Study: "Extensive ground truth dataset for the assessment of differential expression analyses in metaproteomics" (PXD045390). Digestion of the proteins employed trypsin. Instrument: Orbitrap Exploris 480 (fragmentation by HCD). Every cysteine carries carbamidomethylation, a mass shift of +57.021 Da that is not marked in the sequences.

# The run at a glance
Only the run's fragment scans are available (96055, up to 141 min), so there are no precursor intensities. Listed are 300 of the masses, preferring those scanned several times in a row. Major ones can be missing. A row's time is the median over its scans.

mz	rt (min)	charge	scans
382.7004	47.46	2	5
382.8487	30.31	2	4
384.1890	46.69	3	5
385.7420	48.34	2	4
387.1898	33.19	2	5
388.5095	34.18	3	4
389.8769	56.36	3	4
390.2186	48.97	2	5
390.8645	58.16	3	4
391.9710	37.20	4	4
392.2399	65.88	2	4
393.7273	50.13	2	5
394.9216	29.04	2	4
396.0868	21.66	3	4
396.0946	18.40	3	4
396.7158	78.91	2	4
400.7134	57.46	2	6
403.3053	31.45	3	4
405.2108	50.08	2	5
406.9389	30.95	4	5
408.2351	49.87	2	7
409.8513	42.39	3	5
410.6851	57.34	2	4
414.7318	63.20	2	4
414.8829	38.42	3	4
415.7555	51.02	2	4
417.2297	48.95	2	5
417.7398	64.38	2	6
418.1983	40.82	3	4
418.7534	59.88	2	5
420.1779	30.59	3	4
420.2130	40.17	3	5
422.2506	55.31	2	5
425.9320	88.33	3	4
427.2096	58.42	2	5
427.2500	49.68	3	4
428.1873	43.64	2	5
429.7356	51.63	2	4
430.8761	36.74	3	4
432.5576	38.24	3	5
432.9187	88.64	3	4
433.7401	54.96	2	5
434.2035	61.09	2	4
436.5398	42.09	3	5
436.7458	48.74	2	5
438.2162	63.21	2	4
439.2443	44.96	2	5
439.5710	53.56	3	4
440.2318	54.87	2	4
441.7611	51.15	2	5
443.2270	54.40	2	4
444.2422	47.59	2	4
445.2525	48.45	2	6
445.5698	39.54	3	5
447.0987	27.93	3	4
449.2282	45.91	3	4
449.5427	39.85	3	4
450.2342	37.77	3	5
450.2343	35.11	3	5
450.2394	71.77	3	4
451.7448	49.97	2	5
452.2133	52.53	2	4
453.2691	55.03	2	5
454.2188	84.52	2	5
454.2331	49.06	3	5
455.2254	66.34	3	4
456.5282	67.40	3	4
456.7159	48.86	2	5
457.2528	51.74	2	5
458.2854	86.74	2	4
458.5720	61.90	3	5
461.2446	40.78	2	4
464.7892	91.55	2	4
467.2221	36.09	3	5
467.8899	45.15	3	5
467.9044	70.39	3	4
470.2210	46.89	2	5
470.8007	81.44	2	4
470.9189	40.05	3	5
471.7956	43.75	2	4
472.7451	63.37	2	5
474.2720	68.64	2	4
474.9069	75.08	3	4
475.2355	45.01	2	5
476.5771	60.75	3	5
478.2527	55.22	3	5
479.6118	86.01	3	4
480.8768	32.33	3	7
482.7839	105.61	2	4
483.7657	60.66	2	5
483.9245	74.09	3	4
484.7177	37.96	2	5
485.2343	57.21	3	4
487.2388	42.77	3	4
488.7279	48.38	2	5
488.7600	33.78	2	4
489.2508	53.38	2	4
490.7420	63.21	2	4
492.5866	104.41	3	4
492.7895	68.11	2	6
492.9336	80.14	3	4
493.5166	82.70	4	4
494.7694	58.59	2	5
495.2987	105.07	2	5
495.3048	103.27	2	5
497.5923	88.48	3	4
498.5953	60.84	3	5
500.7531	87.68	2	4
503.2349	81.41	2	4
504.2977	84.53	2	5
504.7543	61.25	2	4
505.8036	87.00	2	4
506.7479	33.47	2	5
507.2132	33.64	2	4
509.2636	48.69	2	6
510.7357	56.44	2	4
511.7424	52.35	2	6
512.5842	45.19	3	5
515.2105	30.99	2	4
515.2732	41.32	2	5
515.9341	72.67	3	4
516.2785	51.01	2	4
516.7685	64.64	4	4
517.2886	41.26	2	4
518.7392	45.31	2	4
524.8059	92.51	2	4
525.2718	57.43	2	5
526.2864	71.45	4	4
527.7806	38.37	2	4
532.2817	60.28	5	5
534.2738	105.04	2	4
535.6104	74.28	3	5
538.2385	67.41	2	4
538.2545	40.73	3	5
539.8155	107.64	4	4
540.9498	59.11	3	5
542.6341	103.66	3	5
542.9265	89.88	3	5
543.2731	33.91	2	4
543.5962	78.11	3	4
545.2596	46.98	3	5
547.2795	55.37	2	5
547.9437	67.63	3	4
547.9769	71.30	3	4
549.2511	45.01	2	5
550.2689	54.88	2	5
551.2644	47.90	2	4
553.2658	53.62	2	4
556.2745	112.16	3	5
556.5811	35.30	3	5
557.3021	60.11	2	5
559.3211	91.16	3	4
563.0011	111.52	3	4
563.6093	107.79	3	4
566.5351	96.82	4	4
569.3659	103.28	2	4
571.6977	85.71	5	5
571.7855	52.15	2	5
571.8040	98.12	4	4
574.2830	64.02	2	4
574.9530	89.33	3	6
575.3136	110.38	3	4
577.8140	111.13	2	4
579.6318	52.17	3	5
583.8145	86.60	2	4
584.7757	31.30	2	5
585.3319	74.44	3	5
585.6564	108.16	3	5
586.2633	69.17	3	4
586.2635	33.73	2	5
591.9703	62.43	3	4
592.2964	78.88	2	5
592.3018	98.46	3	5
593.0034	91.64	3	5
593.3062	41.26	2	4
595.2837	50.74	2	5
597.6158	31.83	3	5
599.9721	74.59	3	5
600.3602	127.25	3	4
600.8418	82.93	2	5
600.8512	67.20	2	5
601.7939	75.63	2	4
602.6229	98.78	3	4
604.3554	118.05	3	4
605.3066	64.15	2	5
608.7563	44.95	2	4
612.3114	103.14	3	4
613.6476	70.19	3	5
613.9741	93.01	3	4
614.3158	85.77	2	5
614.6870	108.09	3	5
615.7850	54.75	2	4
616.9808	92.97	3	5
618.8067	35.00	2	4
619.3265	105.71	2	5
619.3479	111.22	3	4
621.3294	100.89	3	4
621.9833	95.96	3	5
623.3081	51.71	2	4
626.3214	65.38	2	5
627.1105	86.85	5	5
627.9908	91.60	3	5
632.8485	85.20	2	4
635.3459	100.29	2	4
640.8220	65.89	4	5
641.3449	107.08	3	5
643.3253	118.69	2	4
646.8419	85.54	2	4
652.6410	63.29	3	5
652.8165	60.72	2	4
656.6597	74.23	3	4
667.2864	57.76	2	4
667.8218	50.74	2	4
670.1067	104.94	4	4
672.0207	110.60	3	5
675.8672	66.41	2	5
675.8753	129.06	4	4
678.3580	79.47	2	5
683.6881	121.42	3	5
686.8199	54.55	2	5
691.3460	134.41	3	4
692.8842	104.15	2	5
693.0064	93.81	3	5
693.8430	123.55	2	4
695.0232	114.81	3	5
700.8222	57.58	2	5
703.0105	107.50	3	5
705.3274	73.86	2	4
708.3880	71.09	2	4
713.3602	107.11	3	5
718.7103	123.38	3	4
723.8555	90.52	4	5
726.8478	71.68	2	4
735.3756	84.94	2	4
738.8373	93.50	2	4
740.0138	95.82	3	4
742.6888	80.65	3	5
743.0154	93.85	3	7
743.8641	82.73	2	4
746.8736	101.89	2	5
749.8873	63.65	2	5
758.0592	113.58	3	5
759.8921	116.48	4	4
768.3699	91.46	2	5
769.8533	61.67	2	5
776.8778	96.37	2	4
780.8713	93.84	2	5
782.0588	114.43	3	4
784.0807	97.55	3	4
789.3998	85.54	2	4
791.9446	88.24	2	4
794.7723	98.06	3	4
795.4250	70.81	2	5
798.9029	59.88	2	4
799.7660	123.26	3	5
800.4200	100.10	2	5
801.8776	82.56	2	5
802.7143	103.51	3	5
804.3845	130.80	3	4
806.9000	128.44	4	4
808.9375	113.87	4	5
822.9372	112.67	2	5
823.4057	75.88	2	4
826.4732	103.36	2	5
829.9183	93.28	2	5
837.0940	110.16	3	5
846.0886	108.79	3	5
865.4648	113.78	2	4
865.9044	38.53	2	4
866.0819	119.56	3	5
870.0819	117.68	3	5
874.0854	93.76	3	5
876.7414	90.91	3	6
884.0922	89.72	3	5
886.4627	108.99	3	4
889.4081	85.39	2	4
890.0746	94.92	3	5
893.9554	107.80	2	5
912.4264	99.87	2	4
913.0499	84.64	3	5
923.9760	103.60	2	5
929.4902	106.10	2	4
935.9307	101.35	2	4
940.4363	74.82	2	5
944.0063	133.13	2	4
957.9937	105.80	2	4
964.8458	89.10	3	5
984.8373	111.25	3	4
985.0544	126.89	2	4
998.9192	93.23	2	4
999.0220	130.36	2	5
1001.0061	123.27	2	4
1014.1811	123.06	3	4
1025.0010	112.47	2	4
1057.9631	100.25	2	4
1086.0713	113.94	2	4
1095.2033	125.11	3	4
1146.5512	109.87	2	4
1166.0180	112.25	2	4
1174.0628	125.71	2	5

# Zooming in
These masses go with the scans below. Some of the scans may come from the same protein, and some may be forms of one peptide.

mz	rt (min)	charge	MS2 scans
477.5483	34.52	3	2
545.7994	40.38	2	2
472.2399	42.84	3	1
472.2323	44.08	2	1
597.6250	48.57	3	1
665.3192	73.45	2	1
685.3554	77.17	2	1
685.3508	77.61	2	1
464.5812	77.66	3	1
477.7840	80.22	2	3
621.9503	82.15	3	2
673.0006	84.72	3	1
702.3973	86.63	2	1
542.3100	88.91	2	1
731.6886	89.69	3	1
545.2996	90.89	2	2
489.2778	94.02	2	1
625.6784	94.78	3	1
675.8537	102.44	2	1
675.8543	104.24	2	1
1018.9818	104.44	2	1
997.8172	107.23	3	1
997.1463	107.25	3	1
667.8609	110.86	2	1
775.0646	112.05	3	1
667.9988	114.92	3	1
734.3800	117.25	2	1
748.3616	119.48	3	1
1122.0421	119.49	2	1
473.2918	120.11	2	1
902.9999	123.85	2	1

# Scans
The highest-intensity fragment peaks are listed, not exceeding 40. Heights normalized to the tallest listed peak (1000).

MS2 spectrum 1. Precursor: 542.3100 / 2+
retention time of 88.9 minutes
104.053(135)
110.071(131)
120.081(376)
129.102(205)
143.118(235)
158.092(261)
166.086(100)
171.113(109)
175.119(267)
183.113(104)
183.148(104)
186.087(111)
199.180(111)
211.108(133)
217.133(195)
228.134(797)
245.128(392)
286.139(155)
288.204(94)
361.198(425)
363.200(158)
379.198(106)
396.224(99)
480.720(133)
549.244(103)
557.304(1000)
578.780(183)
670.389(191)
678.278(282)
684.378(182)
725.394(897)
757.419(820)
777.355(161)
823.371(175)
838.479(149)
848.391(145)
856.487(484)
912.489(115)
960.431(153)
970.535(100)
Candidates, best first:
1. LNVSLPGIDR (confidence 99%)
Source protein: Organic hydroperoxide resistance protein (ohrB, Q1MF57, Rhizobium johnstonii)
Ion assignments: 557.30 is y5, 757.42 is y7, 228.13 is b2, 856.49 is y8, 175.12 is y1, 158.09 is y1-NH3, 143.12 is internal GI-CO, 670.39 is y6, 286.14 is internal GID, 838.48 is y8-H2O, 211.11 is b2-NH3, 171.11 is internal GI, 970.54 is y9, 396.22 is b4-H2O

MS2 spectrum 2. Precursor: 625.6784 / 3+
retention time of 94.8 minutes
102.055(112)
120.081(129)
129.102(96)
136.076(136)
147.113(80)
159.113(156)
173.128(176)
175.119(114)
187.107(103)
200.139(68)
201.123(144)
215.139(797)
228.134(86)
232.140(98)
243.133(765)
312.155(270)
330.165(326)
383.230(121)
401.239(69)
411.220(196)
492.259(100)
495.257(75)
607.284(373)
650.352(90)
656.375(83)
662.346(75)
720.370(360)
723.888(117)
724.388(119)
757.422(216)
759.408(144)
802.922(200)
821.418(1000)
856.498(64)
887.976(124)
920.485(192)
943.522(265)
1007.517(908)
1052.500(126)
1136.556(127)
Candidates, best first:
1. VGLSAFADRLPSALSGGQK at M+1 (confidence 90%)
Source protein: Component of ABC transporter (RL2010, Q1MHQ8, Rhizobium johnstonii)
Ion assignments: 802.92 is y16^2+, 759.41 is y15^2+, 120.08 is imm F, 887.98 is y18^2+, 724.39 is y14^2+ 13C, 723.89 is y14^2+, 129.10 is a2, 650.35 is y13^2+, 147.11 is y1

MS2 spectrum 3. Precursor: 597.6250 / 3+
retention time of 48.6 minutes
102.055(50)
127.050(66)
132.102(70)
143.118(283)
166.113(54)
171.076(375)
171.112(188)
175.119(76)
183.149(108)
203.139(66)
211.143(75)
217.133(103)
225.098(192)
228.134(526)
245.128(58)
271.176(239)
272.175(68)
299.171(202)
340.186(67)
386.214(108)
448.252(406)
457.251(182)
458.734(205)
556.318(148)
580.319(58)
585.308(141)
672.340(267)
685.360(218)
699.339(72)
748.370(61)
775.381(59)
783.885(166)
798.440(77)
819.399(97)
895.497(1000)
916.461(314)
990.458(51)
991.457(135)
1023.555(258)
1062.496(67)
Candidates, best first:
1. SHANVVFQPSYDDRR (confidence 90%)
Source protein: SpoVR family protein (RL3272, Q1ME66, Rhizobium johnstonii)
Ion assignments: 225.10 is b2, 783.89 is y13^2+, 175.12 is y1, 748.37 is y12^2+, 166.11 is y2^2+

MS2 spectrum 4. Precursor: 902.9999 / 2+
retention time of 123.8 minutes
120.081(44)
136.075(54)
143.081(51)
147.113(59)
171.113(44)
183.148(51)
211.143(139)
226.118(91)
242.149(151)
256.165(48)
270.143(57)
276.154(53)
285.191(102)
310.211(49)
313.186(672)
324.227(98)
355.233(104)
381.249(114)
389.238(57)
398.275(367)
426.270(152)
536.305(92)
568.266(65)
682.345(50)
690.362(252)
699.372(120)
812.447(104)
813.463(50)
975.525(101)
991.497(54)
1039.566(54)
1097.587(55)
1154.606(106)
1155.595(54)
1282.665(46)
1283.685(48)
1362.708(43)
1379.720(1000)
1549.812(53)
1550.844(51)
Candidates, best first:
1. AALGLPQDNILYFLEK (confidence 99%)
Source protein: SpoVR family protein (RL3272, Q1ME66, Rhizobium johnstonii)
Ion assignments: 1379.72 is y11, 313.19 is b4, 398.28 is a5, 690.36 is y11^2+, 426.27 is b5, 242.15 is internal ALG, 211.14 is internal LP, 699.37 is y5, 381.25 is internal LGLP, 1154.61 is y9, 355.23 is internal ALGL, 812.45 is y6, 285.19 is a4, 975.53 is b10-H2O, 536.31 is y4, 226.12 is internal PQ, 147.11 is y1, 389.24 is y3, 136.08 is imm Y, 1549.81 is y13, 276.15 is y2, 143.08 is b2, 183.15 is internal LP-CO, 682.35 is y5-NH3, 256.17 is b3, 1282.67 is y10, 120.08 is imm F, 171.11 is internal LG

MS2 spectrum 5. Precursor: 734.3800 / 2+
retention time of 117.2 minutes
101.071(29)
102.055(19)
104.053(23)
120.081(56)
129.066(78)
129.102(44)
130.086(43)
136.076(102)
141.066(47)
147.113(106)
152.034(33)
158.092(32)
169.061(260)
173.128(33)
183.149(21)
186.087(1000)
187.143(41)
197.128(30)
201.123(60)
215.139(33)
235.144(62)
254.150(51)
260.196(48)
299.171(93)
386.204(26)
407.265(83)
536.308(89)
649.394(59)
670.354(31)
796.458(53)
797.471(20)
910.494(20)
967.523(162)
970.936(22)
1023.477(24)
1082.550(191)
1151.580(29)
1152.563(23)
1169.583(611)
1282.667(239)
Candidates, best first:
1. GQISDGNFLEFLK (confidence 99%)
Source protein: SpoVR family protein (RL3272, Q1ME66, Rhizobium johnstonii)
Ion assignments: 186.09 is b2, 1169.58 is y10, 169.06 is b2-NH3, 1282.67 is y11, 1082.55 is y9, 967.52 is y8, 147.11 is y1, 299.17 is b3, 536.31 is y4, 407.27 is y3, 201.12 is internal IS, 649.39 is y5, 120.08 is imm F, 796.46 is y6, 260.20 is y2, 129.10 is y1-H2O, 130.09 is y1-NH3, 173.13 is internal IS-CO, 158.09 is a2, 1151.58 is y10-H2O, 101.07 is imm Q, 386.20 is b4, 1152.56 is y10-NH3, 102.06 is imm E

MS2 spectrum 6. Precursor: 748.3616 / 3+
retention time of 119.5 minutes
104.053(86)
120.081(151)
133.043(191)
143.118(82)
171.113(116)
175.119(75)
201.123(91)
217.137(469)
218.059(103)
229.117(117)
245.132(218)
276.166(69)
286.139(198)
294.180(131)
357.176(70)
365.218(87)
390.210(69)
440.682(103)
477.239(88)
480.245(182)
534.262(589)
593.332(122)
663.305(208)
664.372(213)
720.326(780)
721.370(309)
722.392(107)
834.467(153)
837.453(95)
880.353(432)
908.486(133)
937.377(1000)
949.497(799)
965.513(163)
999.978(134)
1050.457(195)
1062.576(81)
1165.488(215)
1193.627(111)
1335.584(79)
Candidates, best first:
1. MLPPVADLAGLDLGCGEGSNTR (confidence 99%)
Source protein: Methyltransferase (RL3009, Q1MEX7, Rhizobium johnstonii)
Ion assignments: 937.38 is y9, 720.33 is y7, 534.26 is y5, 217.14 is a2, 880.35 is y8, 245.13 is b2, 1165.49 is y11, 663.31 is y6, 286.14 is internal VAD, 1050.46 is y10, 133.04 is imm C(cam), 480.25 is internal PPVAD, 965.51 is b10, 999.98 is y20^2+, 908.49 is b9, 294.18 is internal PPV, 593.33 is internal PPVADL, 229.12 is internal DL, 171.11 is internal VA, 1193.63 is b12, 218.06 is internal GC, 440.68 is y8^2+, 837.45 is b8, 201.12 is internal DL-CO, 477.24 is y4, 365.22 is internal PPVA, 104.05 is imm M, 143.12 is internal VA-CO, 1335.58 is y13, 175.12 is y1, 357.18 is internal DLAG, 390.21 is y3, 276.17 is y2

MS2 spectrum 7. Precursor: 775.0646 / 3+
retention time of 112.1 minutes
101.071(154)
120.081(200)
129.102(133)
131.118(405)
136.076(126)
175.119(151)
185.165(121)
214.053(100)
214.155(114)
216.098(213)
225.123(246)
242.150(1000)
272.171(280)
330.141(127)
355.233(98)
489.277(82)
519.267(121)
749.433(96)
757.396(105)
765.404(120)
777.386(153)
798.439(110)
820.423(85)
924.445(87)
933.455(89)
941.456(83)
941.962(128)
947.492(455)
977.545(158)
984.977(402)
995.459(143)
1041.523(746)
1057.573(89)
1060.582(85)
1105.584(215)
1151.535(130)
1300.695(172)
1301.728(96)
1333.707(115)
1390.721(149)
Candidates, best first:
1. LQLSQDTFGPIKDDFVLACR (confidence 90%)
Source protein: Component of ABC transporter (RL2010, Q1MHQ8, Rhizobium johnstonii)
Ion assignments: 242.15 is b2, 1041.52 is y18^2+, 984.98 is y17^2+, 225.12 is b2-NH3, 216.10 is internal SQ, 120.08 is imm F, 101.07 is imm Q, 175.12 is y1, 1390.72 is y12, 995.46 is y8, 941.96 is y16^2+ 13C, 519.27 is y4, 765.40 is y6, 1333.71 is y11, 214.16 is a2, 355.23 is b3, 933.46 is b8, 941.46 is y16^2+

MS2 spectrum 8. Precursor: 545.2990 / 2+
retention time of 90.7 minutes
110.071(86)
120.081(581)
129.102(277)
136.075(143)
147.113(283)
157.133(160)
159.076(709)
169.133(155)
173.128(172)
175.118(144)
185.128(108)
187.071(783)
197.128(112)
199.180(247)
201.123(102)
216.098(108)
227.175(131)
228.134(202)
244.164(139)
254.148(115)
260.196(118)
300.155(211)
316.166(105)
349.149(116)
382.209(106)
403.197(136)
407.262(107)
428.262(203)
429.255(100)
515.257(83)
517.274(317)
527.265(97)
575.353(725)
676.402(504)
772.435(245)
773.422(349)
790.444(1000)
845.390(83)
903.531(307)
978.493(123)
Candidates, best first:
1. DALNTPAFLK (confidence 99%)
Source protein: Methyltransferase (RL3009, Q1MEX7, Rhizobium johnstonii)
Ion assignments: 790.44 is y7, 187.07 is b2, 575.35 is y5, 159.08 is a2, 120.08 is imm F, 676.40 is y6, 773.42 is y7-NH3, 903.53 is y8, 147.11 is y1, 129.10 is y1-H2O, 772.44 is y7-H2O, 300.16 is b3, 228.13 is internal LN, 157.13 is internal AL-CO, 260.20 is y2, 216.10 is internal NT, 185.13 is internal AL, 407.26 is y3, 316.17 is internal PAF

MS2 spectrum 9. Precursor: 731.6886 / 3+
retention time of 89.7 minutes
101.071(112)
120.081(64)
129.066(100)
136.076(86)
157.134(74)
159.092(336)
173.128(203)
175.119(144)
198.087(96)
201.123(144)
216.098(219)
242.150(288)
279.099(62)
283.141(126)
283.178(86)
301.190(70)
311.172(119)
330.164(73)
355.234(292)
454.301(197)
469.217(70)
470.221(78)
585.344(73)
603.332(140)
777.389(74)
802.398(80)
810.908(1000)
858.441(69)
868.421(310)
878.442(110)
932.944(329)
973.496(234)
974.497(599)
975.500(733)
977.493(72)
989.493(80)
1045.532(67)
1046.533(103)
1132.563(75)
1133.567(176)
Candidates, best first:
1. GASLEDPSGLFNSSLDGNTRR (confidence 90%)
Source protein: YdhG-like domain-containing protein (RL2762, Q1MFM3, Rhizobium johnstonii)
Ion assignments: 810.91 is y15^2+, 932.94 is y17^2+, 868.42 is y16^2+, 216.10 is b3, 175.12 is y1, 603.33 is y5, 311.17 is b4-H2O, 101.07 is a2, 129.07 is b2, 198.09 is b3-H2O, 989.49 is y18^2+, 802.40 is y15-NH3^2+, 330.16 is internal SLE, 120.08 is imm F

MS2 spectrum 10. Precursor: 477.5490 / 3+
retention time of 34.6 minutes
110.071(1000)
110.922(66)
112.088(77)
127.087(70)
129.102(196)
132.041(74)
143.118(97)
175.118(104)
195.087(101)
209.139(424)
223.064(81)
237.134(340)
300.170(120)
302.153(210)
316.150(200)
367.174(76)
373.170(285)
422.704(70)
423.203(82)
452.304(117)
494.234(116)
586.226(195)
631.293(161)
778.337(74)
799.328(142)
Candidates, best first: unassigned

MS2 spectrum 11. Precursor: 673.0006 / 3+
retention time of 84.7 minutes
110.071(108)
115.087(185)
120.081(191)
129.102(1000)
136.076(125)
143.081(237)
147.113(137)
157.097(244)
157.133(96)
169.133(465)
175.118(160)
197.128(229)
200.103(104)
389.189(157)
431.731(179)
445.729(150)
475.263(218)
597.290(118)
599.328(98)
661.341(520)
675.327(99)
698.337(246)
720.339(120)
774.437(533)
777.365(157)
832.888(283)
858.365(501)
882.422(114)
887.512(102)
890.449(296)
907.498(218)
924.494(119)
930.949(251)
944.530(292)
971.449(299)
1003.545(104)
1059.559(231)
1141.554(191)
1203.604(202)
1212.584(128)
Candidates, best first:
1. GVPVWEHAGIICTGETYK (confidence 99%)
Source protein: YdhG-like domain-containing protein (RL2762, Q1MFM3, Rhizobium johnstonii)
Ion assignments: 129.10 is a2, 858.37 is y7, 169.13 is internal VP-CO, 971.45 is y8, 832.89 is y14^2+, 930.95 is y16^2+, 698.34 is y6, 157.10 is b2, 197.13 is internal VP, 1141.55 is y10, 147.11 is y1, 1212.58 is y11, 136.08 is imm Y, 597.29 is y5, 882.42 is y15^2+, 110.07 is imm H, 675.33 is y12^2+

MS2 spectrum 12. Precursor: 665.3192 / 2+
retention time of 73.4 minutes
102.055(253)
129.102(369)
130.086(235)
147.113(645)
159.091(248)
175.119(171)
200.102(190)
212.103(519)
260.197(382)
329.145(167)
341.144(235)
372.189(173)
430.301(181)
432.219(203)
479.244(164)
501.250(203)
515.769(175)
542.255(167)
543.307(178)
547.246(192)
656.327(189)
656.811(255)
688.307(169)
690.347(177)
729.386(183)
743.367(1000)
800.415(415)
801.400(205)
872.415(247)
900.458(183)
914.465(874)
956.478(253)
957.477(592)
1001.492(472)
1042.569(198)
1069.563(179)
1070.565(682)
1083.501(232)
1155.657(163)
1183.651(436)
Candidates, best first:
1. QAEPDVVEEWK (confidence 90%)
Source protein: YdhG-like domain-containing protein (RL2762, Q1MFM3, Rhizobium johnstonii)
Ion assignments: 147.11 is y1, 1001.49 is y8, 129.10 is y1-H2O, 656.81 is precursor-NH3^2+, 102.06 is imm E, 159.09 is imm W, 130.09 is y1-NH3, 501.25 is y8^2+, 200.10 is b2, 690.35 is y5, 329.15 is b3

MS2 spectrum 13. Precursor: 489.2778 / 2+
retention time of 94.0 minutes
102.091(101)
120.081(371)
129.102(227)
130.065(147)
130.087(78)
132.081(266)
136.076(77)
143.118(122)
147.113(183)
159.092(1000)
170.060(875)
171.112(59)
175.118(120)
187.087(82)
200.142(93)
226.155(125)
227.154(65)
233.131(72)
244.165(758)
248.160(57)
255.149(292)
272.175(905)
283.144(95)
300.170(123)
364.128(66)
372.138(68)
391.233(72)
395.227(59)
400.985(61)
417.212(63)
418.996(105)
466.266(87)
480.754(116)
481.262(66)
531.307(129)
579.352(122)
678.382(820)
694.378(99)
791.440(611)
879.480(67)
Candidates, best first:
1. WIFSSIPK (confidence 90%)
Source protein: Methyltransferase (RL3009, Q1MEX7, Rhizobium johnstonii)
Ion assignments: 159.09 is imm W, 272.18 is a2, 678.38 is y6, 244.17 is y2, 120.08 is imm F, 129.10 is y1-H2O, 147.11 is y1, 226.16 is y2-H2O, 300.17 is b2, 130.09 is y1-NH3
Another precursor seems to contribute: WPDIAFTK [z=2] - 248.16 is y2, 395.23 is y3, 466.27 is y4, 579.35 is y5, 694.38 is y6

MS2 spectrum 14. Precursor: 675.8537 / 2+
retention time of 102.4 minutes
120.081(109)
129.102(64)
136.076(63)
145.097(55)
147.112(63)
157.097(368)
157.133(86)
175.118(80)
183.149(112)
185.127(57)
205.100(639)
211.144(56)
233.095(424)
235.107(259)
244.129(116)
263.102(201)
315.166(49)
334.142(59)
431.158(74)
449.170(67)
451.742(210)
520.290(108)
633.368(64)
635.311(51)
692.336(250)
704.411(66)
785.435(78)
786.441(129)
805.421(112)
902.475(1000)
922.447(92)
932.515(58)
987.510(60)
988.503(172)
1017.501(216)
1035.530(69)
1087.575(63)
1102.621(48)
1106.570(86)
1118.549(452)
Candidates, best first:
1. M[Oxidation]TGLDIAPTFIR (confidence 80%)
2. SGVALDDPFSLTK at M+1 (confidence 10%)
The evidence is split between these peptides.
Source protein: Methyltransferase (RL3009, Q1MEX7, Rhizobium johnstonii), if the peptide is right
Ion assignments (top candidate): 120.08 is imm F, 175.12 is y1, 704.41 is y6, 633.37 is y5, 932.52 is y8, 1102.62 is y10
Another precursor seems to contribute: TMTDPLGDMLTR [z=2] - 233.10 is b2, 334.14 is b3, 449.17 is b4, 520.29 is y4, 635.31 is y5, 692.34 is y6, 805.42 is y7, 902.48 is y8, 1017.50 is y9, 1118.55 is y10

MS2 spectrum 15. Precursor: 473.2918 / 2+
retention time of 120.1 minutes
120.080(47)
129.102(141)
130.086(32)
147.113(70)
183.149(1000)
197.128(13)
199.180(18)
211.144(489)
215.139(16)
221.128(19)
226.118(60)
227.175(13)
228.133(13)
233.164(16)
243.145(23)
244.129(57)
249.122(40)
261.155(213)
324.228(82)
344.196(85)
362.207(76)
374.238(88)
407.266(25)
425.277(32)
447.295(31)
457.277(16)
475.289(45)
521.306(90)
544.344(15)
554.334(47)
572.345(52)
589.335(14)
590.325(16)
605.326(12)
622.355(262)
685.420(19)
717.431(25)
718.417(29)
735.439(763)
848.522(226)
Candidates, best first:
1. LPITFINK (confidence 60%)
2. LPTIFINK (confidence 5%)
3. PLTIFINK (confidence 5%)
4. other (confidence 30%)
Two adjacent residues could be the other way round.
Ion assignments (top candidate): 183.15 is a2, 735.44 is y6, 211.14 is b2, 622.36 is y5, 261.16 is y2, 129.10 is y1-H2O, 521.31 is y4, 374.24 is y3, 344.20 is internal ITF-H2O, 324.23 is b3, 362.21 is internal ITF, 147.11 is y1, 244.13 is y2-NH3, 572.35 is b5, 120.08 is imm F, 554.33 is b5-H2O, 475.29 is internal ITFI, 249.12 is internal TF, 130.09 is y1-NH3, 425.28 is b4, 718.42 is y6-NH3, 717.43 is y6-H2O, 407.27 is b4-H2O, 243.15 is y2-H2O, 221.13 is internal TF-CO, 215.14 is internal IT, 197.13 is internal IT-H2O, 228.13 is internal IN, 605.33 is y5-NH3

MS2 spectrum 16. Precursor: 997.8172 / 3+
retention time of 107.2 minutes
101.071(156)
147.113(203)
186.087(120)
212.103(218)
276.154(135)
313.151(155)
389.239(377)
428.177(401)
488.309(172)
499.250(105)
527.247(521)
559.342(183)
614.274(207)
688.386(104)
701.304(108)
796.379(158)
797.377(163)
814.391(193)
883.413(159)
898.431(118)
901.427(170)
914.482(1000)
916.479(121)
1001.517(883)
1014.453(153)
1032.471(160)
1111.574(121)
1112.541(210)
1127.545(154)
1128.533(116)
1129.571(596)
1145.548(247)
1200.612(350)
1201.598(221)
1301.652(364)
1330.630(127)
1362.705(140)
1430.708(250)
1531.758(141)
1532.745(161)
Candidates, best first:
1. PNTDVSSLSMLGQQTETAQSPEEAVLEK at M+2 (confidence 98%)
Source protein: NADPH-dependent 7-cyano-7-deazaguanine reductase (queF, Q1MDH2, Rhizobium johnstonii)
Ion assignments: 914.48 is y8, 1001.52 is y9, 1129.57 is y10, 527.25 is b5, 428.18 is b4, 389.24 is y3, 1301.65 is y12, 1200.61 is y11, 1430.71 is y13, 1145.55 is b11, 212.10 is b2, 1112.54 is y10-NH3, 614.27 is b6, 147.11 is y1, 814.39 is b8, 559.34 is y5, 488.31 is y4, 901.43 is b9, 797.38 is b8-NH3, 1032.47 is b10, 883.41 is b9-H2O, 796.38 is b8-H2O, 101.07 is imm Q, 313.15 is b3, 1127.55 is b11-H2O, 1014.45 is b10-H2O, 1531.76 is y14, 276.15 is y2, 1330.63 is b13, 1111.57 is y10-H2O, 186.09 is internal GQ, 1128.53 is b11-NH3, 701.30 is b7, 499.25 is a5, 688.39 is y6

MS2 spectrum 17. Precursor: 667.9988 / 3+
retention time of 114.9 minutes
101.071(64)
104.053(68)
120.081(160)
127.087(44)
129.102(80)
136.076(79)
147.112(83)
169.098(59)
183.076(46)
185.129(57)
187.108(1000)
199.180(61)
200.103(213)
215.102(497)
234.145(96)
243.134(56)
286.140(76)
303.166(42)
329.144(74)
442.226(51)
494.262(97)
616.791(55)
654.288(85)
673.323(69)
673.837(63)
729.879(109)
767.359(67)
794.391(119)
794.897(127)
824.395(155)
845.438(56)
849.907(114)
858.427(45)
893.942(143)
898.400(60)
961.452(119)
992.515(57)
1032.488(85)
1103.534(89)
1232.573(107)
Candidates, best first:
1. DVAQELIEAAHGICPYSK at M+1 (confidence 99%)
Source protein: Organic hydroperoxide resistance protein (ohrB, Q1MF57, Rhizobium johnstonii)
Ion assignments: 187.11 is a2, 215.10 is b2, 200.10 is internal AQ, 824.40 is y7, 893.94 is y16^2+, 794.90 is y14^2+ 13C, 961.45 is y8, 794.39 is y14^2+, 849.91 is y15-NH3^2+, 729.88 is y13^2+, 1232.57 is y11, 494.26 is y4, 234.15 is y2, 1103.53 is y10, 654.29 is y5, 1032.49 is y9, 147.11 is y1, 129.10 is y1-H2O, 136.08 is imm Y, 286.14 is b3, 329.14 is internal AQE, 673.32 is y12^2+, 101.07 is imm Q, 243.13 is internal EL, 616.79 is y11^2+, 442.23 is internal AQEL, 858.43 is y15^2+

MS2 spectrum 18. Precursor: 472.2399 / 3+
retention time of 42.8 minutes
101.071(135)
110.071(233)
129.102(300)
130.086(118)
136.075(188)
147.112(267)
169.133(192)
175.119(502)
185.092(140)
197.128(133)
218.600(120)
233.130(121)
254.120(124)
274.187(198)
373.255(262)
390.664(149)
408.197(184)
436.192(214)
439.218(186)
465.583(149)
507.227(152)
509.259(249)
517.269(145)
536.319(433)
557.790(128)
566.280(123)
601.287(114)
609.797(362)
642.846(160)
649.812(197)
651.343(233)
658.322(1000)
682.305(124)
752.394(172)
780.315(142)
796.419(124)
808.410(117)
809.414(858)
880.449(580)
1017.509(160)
Candidates, best first:
1. VPSNHAGTDYVVR (confidence 99%)
Source protein: NADPH-dependent 7-cyano-7-deazaguanine reductase (queF, Q1MDH2, Rhizobium johnstonii)
Ion assignments: 658.32 is y12^2+, 809.41 is y7, 880.45 is y8, 175.12 is y1, 536.32 is y4, 609.80 is y11^2+, 373.26 is y3, 509.26 is y9^2+, 110.07 is imm H, 651.34 is y5, 436.19 is internal PSNH, 274.19 is y2, 649.81 is y12-NH3^2+, 169.13 is a2, 136.08 is imm Y, 439.22 is y12^3+, 752.39 is y6, 1017.51 is y9, 507.23 is internal PSNHA, 185.09 is internal PS, 197.13 is b2, 566.28 is y10^2+, 601.29 is y11-NH3^2+

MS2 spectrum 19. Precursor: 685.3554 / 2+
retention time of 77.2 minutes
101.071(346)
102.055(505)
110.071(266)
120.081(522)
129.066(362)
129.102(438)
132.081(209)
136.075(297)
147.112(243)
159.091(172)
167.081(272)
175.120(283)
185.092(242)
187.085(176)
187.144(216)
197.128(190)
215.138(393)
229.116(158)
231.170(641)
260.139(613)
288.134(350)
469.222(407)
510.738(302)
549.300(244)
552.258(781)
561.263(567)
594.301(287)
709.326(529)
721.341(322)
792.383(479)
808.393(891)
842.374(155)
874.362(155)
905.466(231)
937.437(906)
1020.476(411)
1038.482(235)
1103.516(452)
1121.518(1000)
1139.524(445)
Candidates, best first:
1. ATHGNIDVETTLV (confidence 99%)
Source protein: Organic hydroperoxide resistance protein (ohrB, Q1MF57, Rhizobium johnstonii)
Ion assignments: 1121.52 is b11-H2O, 937.44 is b9, 808.39 is b8, 231.17 is y2, 561.26 is b11-H2O^2+, 709.33 is b7, 102.06 is imm E, 1139.52 is b11, 1020.48 is b10-H2O, 469.22 is b9^2+, 215.14 is internal TL, 510.74 is b10-H2O^2+, 594.30 is b6, 110.07 is imm H, 1038.48 is b10, 187.14 is internal TL-CO, 197.13 is internal TL-H2O, 229.12 is internal ID

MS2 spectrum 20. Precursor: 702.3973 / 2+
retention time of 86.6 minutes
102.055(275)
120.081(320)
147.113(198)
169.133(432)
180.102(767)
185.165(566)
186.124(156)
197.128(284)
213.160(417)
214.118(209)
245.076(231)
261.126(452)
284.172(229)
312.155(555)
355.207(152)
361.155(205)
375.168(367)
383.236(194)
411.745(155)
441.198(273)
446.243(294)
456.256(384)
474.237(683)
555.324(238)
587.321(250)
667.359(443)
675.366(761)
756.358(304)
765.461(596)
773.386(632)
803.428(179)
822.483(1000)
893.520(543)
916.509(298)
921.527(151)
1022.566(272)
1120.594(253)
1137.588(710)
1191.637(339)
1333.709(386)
Candidates, best first:
1. LVAGFLQPSSGSIK (confidence 90%)
Source protein: Component of ABC transporter (RL2010, Q1MHQ8, Rhizobium johnstonii)
Ion assignments: 675.37 is y7, 185.17 is a2, 213.16 is b2, 1191.64 is y12, 120.08 is imm F, 916.51 is y9, 446.24 is internal GFLQ, 1120.59 is y11, 587.32 is y12-H2O^2+, 147.11 is y1, 803.43 is y8
Another precursor seems to contribute: IM[Oxidation]NVIGEPVDEAGPLVTAHK [z=3] - 261.13 is b2, 284.17 is y2, 355.21 is y3, 375.17 is b3, 456.26 is y4, 474.24 is b4, 555.32 is y5, 765.46 is y7, 773.39 is b7, 822.48 is y8, 893.52 is y9, 1022.57 is y10, 1137.59 is y11, 1333.71 is y13

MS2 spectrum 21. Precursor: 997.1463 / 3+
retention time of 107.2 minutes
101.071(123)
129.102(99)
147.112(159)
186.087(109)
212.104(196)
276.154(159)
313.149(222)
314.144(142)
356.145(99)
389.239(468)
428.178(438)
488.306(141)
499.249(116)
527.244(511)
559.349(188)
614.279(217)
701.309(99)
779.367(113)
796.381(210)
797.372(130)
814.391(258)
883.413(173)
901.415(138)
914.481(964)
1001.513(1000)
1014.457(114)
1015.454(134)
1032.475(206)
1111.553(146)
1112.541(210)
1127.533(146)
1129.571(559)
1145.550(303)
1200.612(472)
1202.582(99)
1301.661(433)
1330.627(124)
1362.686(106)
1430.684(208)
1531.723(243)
Candidates, best first:
1. PNTDVSSLSMLGQQTETAQSPEEAVLEK (confidence 99%)
Source protein: NADPH-dependent 7-cyano-7-deazaguanine reductase (queF, Q1MDH2, Rhizobium johnstonii)
Ion assignments: 1001.51 is y9, 914.48 is y8, 1129.57 is y10, 527.24 is b5, 1200.61 is y11, 389.24 is y3, 428.18 is b4, 1301.66 is y12, 1145.55 is b11, 814.39 is b8, 313.15 is b3, 614.28 is b6, 796.38 is b8-H2O, 1112.54 is y10-NH3, 1430.68 is y13, 1032.48 is b10, 212.10 is b2, 559.35 is y5, 883.41 is b9-H2O, 147.11 is y1, 276.15 is y2, 1127.53 is b11-H2O, 1111.55 is y10-H2O, 314.14 is internal GQQ, 488.31 is y4, 901.42 is b9, 1015.45 is b10-H2O 13C, 797.37 is b8-NH3, 1330.63 is b13, 101.07 is imm Q, 499.25 is a5, 1014.46 is b10-H2O, 186.09 is internal GQ, 1202.58 is b12, 129.10 is y1-H2O, 356.15 is internal PEE, 701.31 is b7

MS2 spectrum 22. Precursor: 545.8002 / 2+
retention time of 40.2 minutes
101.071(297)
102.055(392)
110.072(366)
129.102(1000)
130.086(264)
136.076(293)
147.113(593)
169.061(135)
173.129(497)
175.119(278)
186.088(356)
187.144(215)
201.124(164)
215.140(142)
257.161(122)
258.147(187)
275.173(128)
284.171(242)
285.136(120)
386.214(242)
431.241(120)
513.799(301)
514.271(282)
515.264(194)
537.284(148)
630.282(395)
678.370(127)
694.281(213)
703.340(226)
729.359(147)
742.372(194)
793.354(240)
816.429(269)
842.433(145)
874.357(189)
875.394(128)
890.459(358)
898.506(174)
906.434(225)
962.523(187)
Candidates, best first:
1. KAM[Oxidation]ENLLQK (confidence 70%)
2. other (confidence 30%)
Source protein: Solute-binding component of ABC transporter (RL0489, Q1MM20, Rhizobium johnstonii), if the peptide is right
Ion assignments: 129.10 is y1-H2O, 147.11 is y1, 102.06 is imm E, 513.80 is precursor-CH4SO^2+, 101.07 is imm Q, 816.43 is b7, 130.09 is y1-NH3, 703.34 is b6, 258.15 is y2-NH3, 537.28 is precursor-NH3^2+, 275.17 is y2, 257.16 is y2-H2O

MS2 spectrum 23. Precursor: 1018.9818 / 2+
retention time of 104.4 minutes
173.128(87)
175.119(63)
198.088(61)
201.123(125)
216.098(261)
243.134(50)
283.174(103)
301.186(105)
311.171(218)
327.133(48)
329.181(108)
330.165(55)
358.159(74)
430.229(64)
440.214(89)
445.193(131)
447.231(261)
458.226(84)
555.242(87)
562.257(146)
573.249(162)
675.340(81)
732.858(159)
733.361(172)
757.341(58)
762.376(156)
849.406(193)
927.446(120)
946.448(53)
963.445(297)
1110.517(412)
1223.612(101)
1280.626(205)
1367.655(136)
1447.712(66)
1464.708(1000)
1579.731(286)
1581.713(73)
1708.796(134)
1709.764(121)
Compared with scan 9, this peptide measures about 156.09 Da lighter. Shared peaks include that scan's b3 and y1. Moved by the same mass, divided by the ion's charge: scan 9's y5 to 447.23 (y4 here), y15^2+ to 732.86 (y14^2+ here).
Candidates, best first:
1. GASLEDPSGLFNSSLDGNTR (confidence 99%)
Source protein: YdhG-like domain-containing protein (RL2762, Q1MFM3, Rhizobium johnstonii)
Ion assignments: 1464.71 is y14, 1110.52 is y10, 963.45 is y9, 1579.73 is y15, 447.23 is y4, 216.10 is b3, 311.17 is b4-H2O, 1280.63 is y12, 849.41 is y8, 733.36 is y14^2+ 13C, 573.25 is b6, 732.86 is y14^2+, 762.38 is y7, 562.26 is y5, 1367.66 is y13, 1708.80 is y16, 445.19 is internal SLED, 201.12 is internal SL, 927.45 is b10, 329.18 is b4, 301.19 is a4, 1223.61 is y11, 440.21 is b5-H2O, 173.13 is internal SL-CO, 555.24 is b6-H2O, 458.23 is b5, 675.34 is y6, 358.16 is internal LED, 430.23 is a5, 175.12 is y1, 198.09 is b3-H2O, 757.34 is b8, 330.17 is internal SLE, 946.45 is y18-NH3^2+, 243.13 is internal LE

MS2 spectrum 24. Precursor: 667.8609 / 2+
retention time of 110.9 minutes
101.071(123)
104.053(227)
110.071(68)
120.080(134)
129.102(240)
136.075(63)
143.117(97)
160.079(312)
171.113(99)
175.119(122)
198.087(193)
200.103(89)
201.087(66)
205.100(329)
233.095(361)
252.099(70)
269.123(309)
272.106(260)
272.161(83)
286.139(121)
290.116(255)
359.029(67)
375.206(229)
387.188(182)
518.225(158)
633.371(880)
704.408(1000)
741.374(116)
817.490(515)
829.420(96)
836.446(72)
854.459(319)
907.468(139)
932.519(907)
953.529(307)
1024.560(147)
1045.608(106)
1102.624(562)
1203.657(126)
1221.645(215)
Candidates, best first:
1. MTGLDIAPTFIR (confidence 99%)
Source protein: Methyltransferase (RL3009, Q1MEX7, Rhizobium johnstonii)
Ion assignments: 704.41 is y6, 932.52 is y8, 633.37 is y5, 1102.62 is y10, 817.49 is y7, 233.10 is b2, 205.10 is a2, 272.11 is b3-H2O, 290.12 is b3, 104.05 is imm M, 387.19 is internal TGLD, 518.23 is b5, 120.08 is imm F, 175.12 is y1, 286.14 is internal GLD, 1045.61 is y9, 171.11 is internal GL, 143.12 is internal GL-CO, 272.16 is internal TGL

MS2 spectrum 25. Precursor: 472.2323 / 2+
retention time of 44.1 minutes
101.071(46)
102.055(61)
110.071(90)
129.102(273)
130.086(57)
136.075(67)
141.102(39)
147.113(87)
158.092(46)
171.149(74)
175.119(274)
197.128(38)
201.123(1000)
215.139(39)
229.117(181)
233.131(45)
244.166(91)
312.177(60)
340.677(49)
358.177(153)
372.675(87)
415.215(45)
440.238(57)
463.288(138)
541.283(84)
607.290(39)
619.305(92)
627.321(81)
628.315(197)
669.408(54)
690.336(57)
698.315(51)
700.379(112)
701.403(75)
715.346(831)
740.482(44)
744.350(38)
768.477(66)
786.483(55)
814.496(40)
Candidates, best first:
1. TVDGHATSR (confidence 45%)
2. other (confidence 55%)
Source protein: Homoserine kinase type II (GGE66_000547, A0A7W9ZMX6, Rhizobium leguminosarum), if the peptide is right
Ion assignments: 201.12 is b2, 175.12 is y1, 628.32 is y6, 110.07 is imm H, 158.09 is y1-NH3

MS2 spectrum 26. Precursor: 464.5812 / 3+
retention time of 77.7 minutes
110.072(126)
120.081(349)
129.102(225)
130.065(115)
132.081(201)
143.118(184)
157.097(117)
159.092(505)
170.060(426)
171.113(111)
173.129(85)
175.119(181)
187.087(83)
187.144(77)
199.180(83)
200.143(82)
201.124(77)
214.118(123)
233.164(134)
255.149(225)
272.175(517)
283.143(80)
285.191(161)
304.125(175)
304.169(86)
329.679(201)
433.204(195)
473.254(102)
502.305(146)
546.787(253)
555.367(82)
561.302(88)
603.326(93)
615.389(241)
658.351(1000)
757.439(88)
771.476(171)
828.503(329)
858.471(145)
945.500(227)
Candidates, best first:
1. WIFSSIPKEER (confidence 99%)
Source protein: Methyltransferase (RL3009, Q1MEX7, Rhizobium johnstonii)
Ion assignments: 658.35 is y5, 272.18 is a2, 159.09 is imm W, 120.08 is imm F, 546.79 is y9^2+, 945.50 is y8, 329.68 is y5^2+, 433.20 is y3, 175.12 is y1, 858.47 is y7, 473.25 is y8^2+, 603.33 is y10^2+, 561.30 is y4, 173.13 is internal SI-CO, 201.12 is internal SI

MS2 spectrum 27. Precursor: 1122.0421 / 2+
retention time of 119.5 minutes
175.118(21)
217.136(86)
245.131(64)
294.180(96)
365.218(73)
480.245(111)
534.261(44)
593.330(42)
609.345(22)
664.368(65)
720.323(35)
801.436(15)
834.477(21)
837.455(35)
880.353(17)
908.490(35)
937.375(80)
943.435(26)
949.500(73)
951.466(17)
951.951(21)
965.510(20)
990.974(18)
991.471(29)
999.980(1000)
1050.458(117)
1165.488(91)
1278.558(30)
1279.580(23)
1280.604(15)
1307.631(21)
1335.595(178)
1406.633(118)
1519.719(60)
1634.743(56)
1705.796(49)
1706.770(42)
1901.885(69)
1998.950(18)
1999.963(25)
Same neutral mass as scan 6, at another charge and at about the same time. Recurring here: scan 6's y5, y7, y8, y9, y10, y11, y13 and y20^2+.
Candidates, best first:
1. MLPPVADLAGLDLGCGEGSNTR (confidence 99%)
Source protein: Methyltransferase (RL3009, Q1MEX7, Rhizobium johnstonii)
Ion assignments: 999.98 is y20^2+, 1335.60 is y13, 1406.63 is y14, 1050.46 is y10, 480.25 is internal PPVAD, 294.18 is internal PPV, 1165.49 is y11, 217.14 is a2, 937.38 is y9, 365.22 is internal PPVA, 1901.89 is y19, 245.13 is b2, 1519.72 is y15, 1634.74 is y16, 1705.80 is y17, 534.26 is y5, 593.33 is internal PPVADL, 720.32 is y7, 908.49 is b9, 837.46 is b8, 1278.56 is y12, 991.47 is y20-NH3^2+, 1999.96 is y20 13C, 609.35 is b6, 175.12 is y1, 965.51 is b10, 1998.95 is y20, 990.97 is y20-H2O^2+, 880.35 is y8, 951.47 is y19^2+

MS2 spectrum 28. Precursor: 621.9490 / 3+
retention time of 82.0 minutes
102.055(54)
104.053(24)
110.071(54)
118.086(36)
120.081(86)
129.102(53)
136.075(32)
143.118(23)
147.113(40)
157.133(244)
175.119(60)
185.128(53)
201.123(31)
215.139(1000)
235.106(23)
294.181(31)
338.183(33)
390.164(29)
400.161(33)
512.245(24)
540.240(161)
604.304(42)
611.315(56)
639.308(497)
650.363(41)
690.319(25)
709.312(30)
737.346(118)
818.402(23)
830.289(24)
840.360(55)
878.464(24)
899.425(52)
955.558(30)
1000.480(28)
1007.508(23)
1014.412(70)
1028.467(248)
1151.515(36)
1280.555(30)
Candidates, best first:
1. AIDFHEGDEIDEQAFK (confidence 99%)
Source protein: YdhG-like domain-containing protein (RL2762, Q1MFM3, Rhizobium johnstonii)
Ion assignments: 157.13 is a2, 737.35 is y6, 120.08 is imm F, 1014.41 is b9, 840.36 is y14^2+, 102.06 is imm E, 110.07 is imm H, 185.13 is b2, 129.10 is y1-H2O, 604.30 is y5-H2O, 147.11 is y1, 1151.52 is y10, 400.16 is internal DFH, 294.18 is y2, 709.31 is y12^2+, 1280.56 is y11
Another precursor seems to contribute: SSDIHVPYEPV [z=2] - 118.09 is y1, 215.14 is y2, 540.24 is b5, 639.31 is b6, 899.43 is b8, 1028.47 is b9

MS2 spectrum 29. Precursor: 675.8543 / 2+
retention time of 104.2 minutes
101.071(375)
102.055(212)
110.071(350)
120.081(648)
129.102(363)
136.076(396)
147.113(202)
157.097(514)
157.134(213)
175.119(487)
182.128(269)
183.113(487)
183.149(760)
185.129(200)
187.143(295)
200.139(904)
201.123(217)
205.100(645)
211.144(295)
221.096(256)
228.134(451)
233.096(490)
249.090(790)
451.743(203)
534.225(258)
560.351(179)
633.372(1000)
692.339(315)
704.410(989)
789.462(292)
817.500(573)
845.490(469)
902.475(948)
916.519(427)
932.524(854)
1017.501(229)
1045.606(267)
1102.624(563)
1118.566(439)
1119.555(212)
Compared with scan 24, the neutral mass is about 15.99 Da heavier. The peaks in common include that scan's y1, y5, y6, y7, y8, y9 and y10.
Candidates, best first:
1. M[Oxidation]TGLDIAPTFIR (confidence 99%)
Source protein: Methyltransferase (RL3009, Q1MEX7, Rhizobium johnstonii)
Ion assignments: 633.37 is y5, 704.41 is y6, 932.52 is y8, 249.09 is b2, 120.08 is imm F, 817.50 is y7, 1102.62 is y10, 175.12 is y1, 1045.61 is y9, 534.23 is b5, 221.10 is a2

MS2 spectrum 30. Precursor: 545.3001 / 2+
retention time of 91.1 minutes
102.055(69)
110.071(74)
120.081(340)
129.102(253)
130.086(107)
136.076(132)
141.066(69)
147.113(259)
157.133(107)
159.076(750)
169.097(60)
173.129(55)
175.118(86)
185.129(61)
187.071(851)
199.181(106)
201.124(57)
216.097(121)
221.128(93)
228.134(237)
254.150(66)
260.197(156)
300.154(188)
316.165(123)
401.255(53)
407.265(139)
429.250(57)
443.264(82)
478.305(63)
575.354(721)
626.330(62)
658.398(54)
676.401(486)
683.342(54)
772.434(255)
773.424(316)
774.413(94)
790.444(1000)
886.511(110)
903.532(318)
The same precursor as scan 8 and at about the same time. The peaks in common include scan 8's b3, y1, y2, y3, y5, y6, y7 and y8.
Candidates, best first:
1. DALNTPAFLK (confidence 99%)
Source protein: Methyltransferase (RL3009, Q1MEX7, Rhizobium johnstonii)
Ion assignments: 790.44 is y7, 187.07 is b2, 159.08 is a2, 575.35 is y5, 676.40 is y6, 120.08 is imm F, 903.53 is y8, 773.42 is y7-NH3, 147.11 is y1, 772.43 is y7-H2O, 129.10 is y1-H2O, 228.13 is internal LN, 300.15 is b3, 260.20 is y2, 407.27 is y3, 316.17 is internal PAF, 216.10 is internal NT, 886.51 is y8-NH3, 157.13 is internal AL-CO, 130.09 is y1-NH3, 443.26 is y8-H2O^2+, 478.31 is y4, 185.13 is internal AL, 169.10 is internal PA, 429.25 is internal PAFL, 683.34 is b7, 658.40 is y6-H2O

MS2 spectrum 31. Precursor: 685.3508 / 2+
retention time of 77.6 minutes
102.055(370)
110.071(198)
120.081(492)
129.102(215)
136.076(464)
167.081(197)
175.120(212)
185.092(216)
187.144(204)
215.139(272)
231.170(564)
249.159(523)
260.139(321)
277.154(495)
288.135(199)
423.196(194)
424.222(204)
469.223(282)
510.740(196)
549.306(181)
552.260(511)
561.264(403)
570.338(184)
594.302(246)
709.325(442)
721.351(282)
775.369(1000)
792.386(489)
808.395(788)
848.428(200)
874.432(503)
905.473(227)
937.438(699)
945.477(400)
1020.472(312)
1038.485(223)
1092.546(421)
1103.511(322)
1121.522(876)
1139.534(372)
The same precursor as scan 19 and at about the same time. The peaks in common include scan 19's b6, b7, b8, b9, b9^2+, b10, b11 and y2.
Candidates, best first:
1. ATHGNIDVETTLV (confidence 99%)
Source protein: Organic hydroperoxide resistance protein (ohrB, Q1MF57, Rhizobium johnstonii)
Ion assignments: 1121.52 is b11-H2O, 808.40 is b8, 937.44 is b9, 231.17 is y2, 709.33 is b7, 561.26 is b11-H2O^2+, 1139.53 is b11, 102.06 is imm E, 1020.47 is b10-H2O, 469.22 is b9^2+, 594.30 is b6, 1038.49 is b10, 110.07 is imm H, 510.74 is b10-H2O^2+
Another precursor seems to contribute: FGNM[Oxidation]LAGDGPFTK [z=2] - 549.31 is y5, 721.35 is y7, 792.39 is y8, 905.47 is y9

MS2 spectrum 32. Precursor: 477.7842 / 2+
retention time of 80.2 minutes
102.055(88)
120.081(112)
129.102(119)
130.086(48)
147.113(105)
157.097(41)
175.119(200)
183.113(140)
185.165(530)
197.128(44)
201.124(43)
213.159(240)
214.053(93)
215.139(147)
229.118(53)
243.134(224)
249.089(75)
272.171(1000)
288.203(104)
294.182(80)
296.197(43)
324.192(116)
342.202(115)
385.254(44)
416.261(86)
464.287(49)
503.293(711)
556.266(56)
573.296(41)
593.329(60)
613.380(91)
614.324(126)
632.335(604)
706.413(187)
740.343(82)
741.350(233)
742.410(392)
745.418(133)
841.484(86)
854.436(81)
Candidates, best first:
1. IVELLDPR (confidence 98%)
Source protein: NADPH-dependent 7-cyano-7-deazaguanine reductase (queF, Q1MDH2, Rhizobium johnstonii)
Ion assignments: 272.17 is y2, 185.17 is a2, 742.41 is y6, 213.16 is b2, 175.12 is y1, 324.19 is b3-H2O, 342.20 is b3, 102.06 is imm E, 841.48 is y7

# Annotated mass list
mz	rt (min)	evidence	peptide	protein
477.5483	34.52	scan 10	unassigned	-
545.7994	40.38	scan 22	KAM[Oxidation]ENLLQK (uncertain)	Solute-binding component of ABC transporter (Q1MM20), if the peptide is right
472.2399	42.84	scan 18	VPSNHAGTDYVVR	queF
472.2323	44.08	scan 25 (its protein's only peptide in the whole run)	TVDGHATSR (only a guess)	Homoserine kinase type II (A0A7W9ZMX6), if the peptide is right (rests on one peptide)
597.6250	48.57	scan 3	SHANVVFQPSYDDRR	SpoVR family protein (Q1ME66)
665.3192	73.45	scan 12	QAEPDVVEEWK	YdhG-like domain-containing protein (Q1MFM3)
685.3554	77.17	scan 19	ATHGNIDVETTLV	ohrB
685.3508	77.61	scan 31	ATHGNIDVETTLV	ohrB
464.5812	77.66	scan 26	WIFSSIPKEER	Methyltransferase (Q1MEX7)
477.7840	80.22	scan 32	IVELLDPR	queF
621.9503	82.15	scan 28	AIDFHEGDEIDEQAFK	YdhG-like domain-containing protein (Q1MFM3)
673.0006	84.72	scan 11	GVPVWEHAGIICTGETYK	YdhG-like domain-containing protein (Q1MFM3)
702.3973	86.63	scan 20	LVAGFLQPSSGSIK	Component of ABC transporter (Q1MHQ8)
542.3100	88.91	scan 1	LNVSLPGIDR	ohrB
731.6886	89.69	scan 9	GASLEDPSGLFNSSLDGNTRR	YdhG-like domain-containing protein (Q1MFM3)
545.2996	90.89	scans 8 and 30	DALNTPAFLK	Methyltransferase (Q1MEX7)
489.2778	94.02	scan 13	WIFSSIPK	Methyltransferase (Q1MEX7)
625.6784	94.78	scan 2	VGLSAFADRLPSALSGGQK at M+1	Component of ABC transporter (Q1MHQ8)
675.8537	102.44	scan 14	M[Oxidation]TGLDIAPTFIR (uncertain)	Methyltransferase (Q1MEX7), if the peptide is right
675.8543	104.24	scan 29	M[Oxidation]TGLDIAPTFIR	Methyltransferase (Q1MEX7)
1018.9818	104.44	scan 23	GASLEDPSGLFNSSLDGNTR	YdhG-like domain-containing protein (Q1MFM3)
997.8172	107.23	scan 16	PNTDVSSLSMLGQQTETAQSPEEAVLEK at M+2	queF
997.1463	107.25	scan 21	PNTDVSSLSMLGQQTETAQSPEEAVLEK	queF
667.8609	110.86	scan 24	MTGLDIAPTFIR	Methyltransferase (Q1MEX7)
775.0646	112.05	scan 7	LQLSQDTFGPIKDDFVLACR	Component of ABC transporter (Q1MHQ8)
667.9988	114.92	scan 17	DVAQELIEAAHGICPYSK at M+1	ohrB
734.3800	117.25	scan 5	GQISDGNFLEFLK	SpoVR family protein (Q1ME66)
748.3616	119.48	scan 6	MLPPVADLAGLDLGCGEGSNTR	Methyltransferase (Q1MEX7)
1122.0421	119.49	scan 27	MLPPVADLAGLDLGCGEGSNTR	Methyltransferase (Q1MEX7)
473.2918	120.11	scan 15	LPITFINK (uncertain)	-
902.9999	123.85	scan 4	AALGLPQDNILYFLEK	SpoVR family protein (Q1ME66)

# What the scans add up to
- Scans 1, 17, 19 and 31: 3 peptides of Organic hydroperoxide resistance protein (ohrB, Q1MF57, Rhizobium johnstonii). These scans cover residues 91-131 of its 131 residues.
- Scans 2, 7 and 20: 3 peptides of Component of ABC transporter (RL2010, Q1MHQ8, Rhizobium johnstonii). These scans cover residues 49-62, 122-140 and 263-282 of its 352 residues.
- Scans 3, 4 and 5: 3 peptides of SpoVR family protein (RL3272, Q1ME66, Rhizobium johnstonii). These scans cover residues 237-252 and 304-331 of its 516 residues.
- Scans 6, 8, 13, 24, 26, 27, 29 and 30: 5 peptides of Methyltransferase (RL3009, Q1MEX7, Rhizobium johnstonii). These scans cover residues 30-61, 70-81 and 186-196 of its 261 residues. Scan 14 may belong here too.
- Scans 9, 11, 12, 23 and 28: 5 peptides of YdhG-like domain-containing protein (RL2762, Q1MFM3, Rhizobium johnstonii). These scans cover residues 50-60, 63-80 and 90-126 of its 155 residues.
- Scans 16, 18, 21 and 32: 3 peptides of NADPH-dependent 7-cyano-7-deazaguanine reductase (queF, Q1MDH2, Rhizobium johnstonii). These scans cover residues 2-42 and 104-111 of its 154 residues.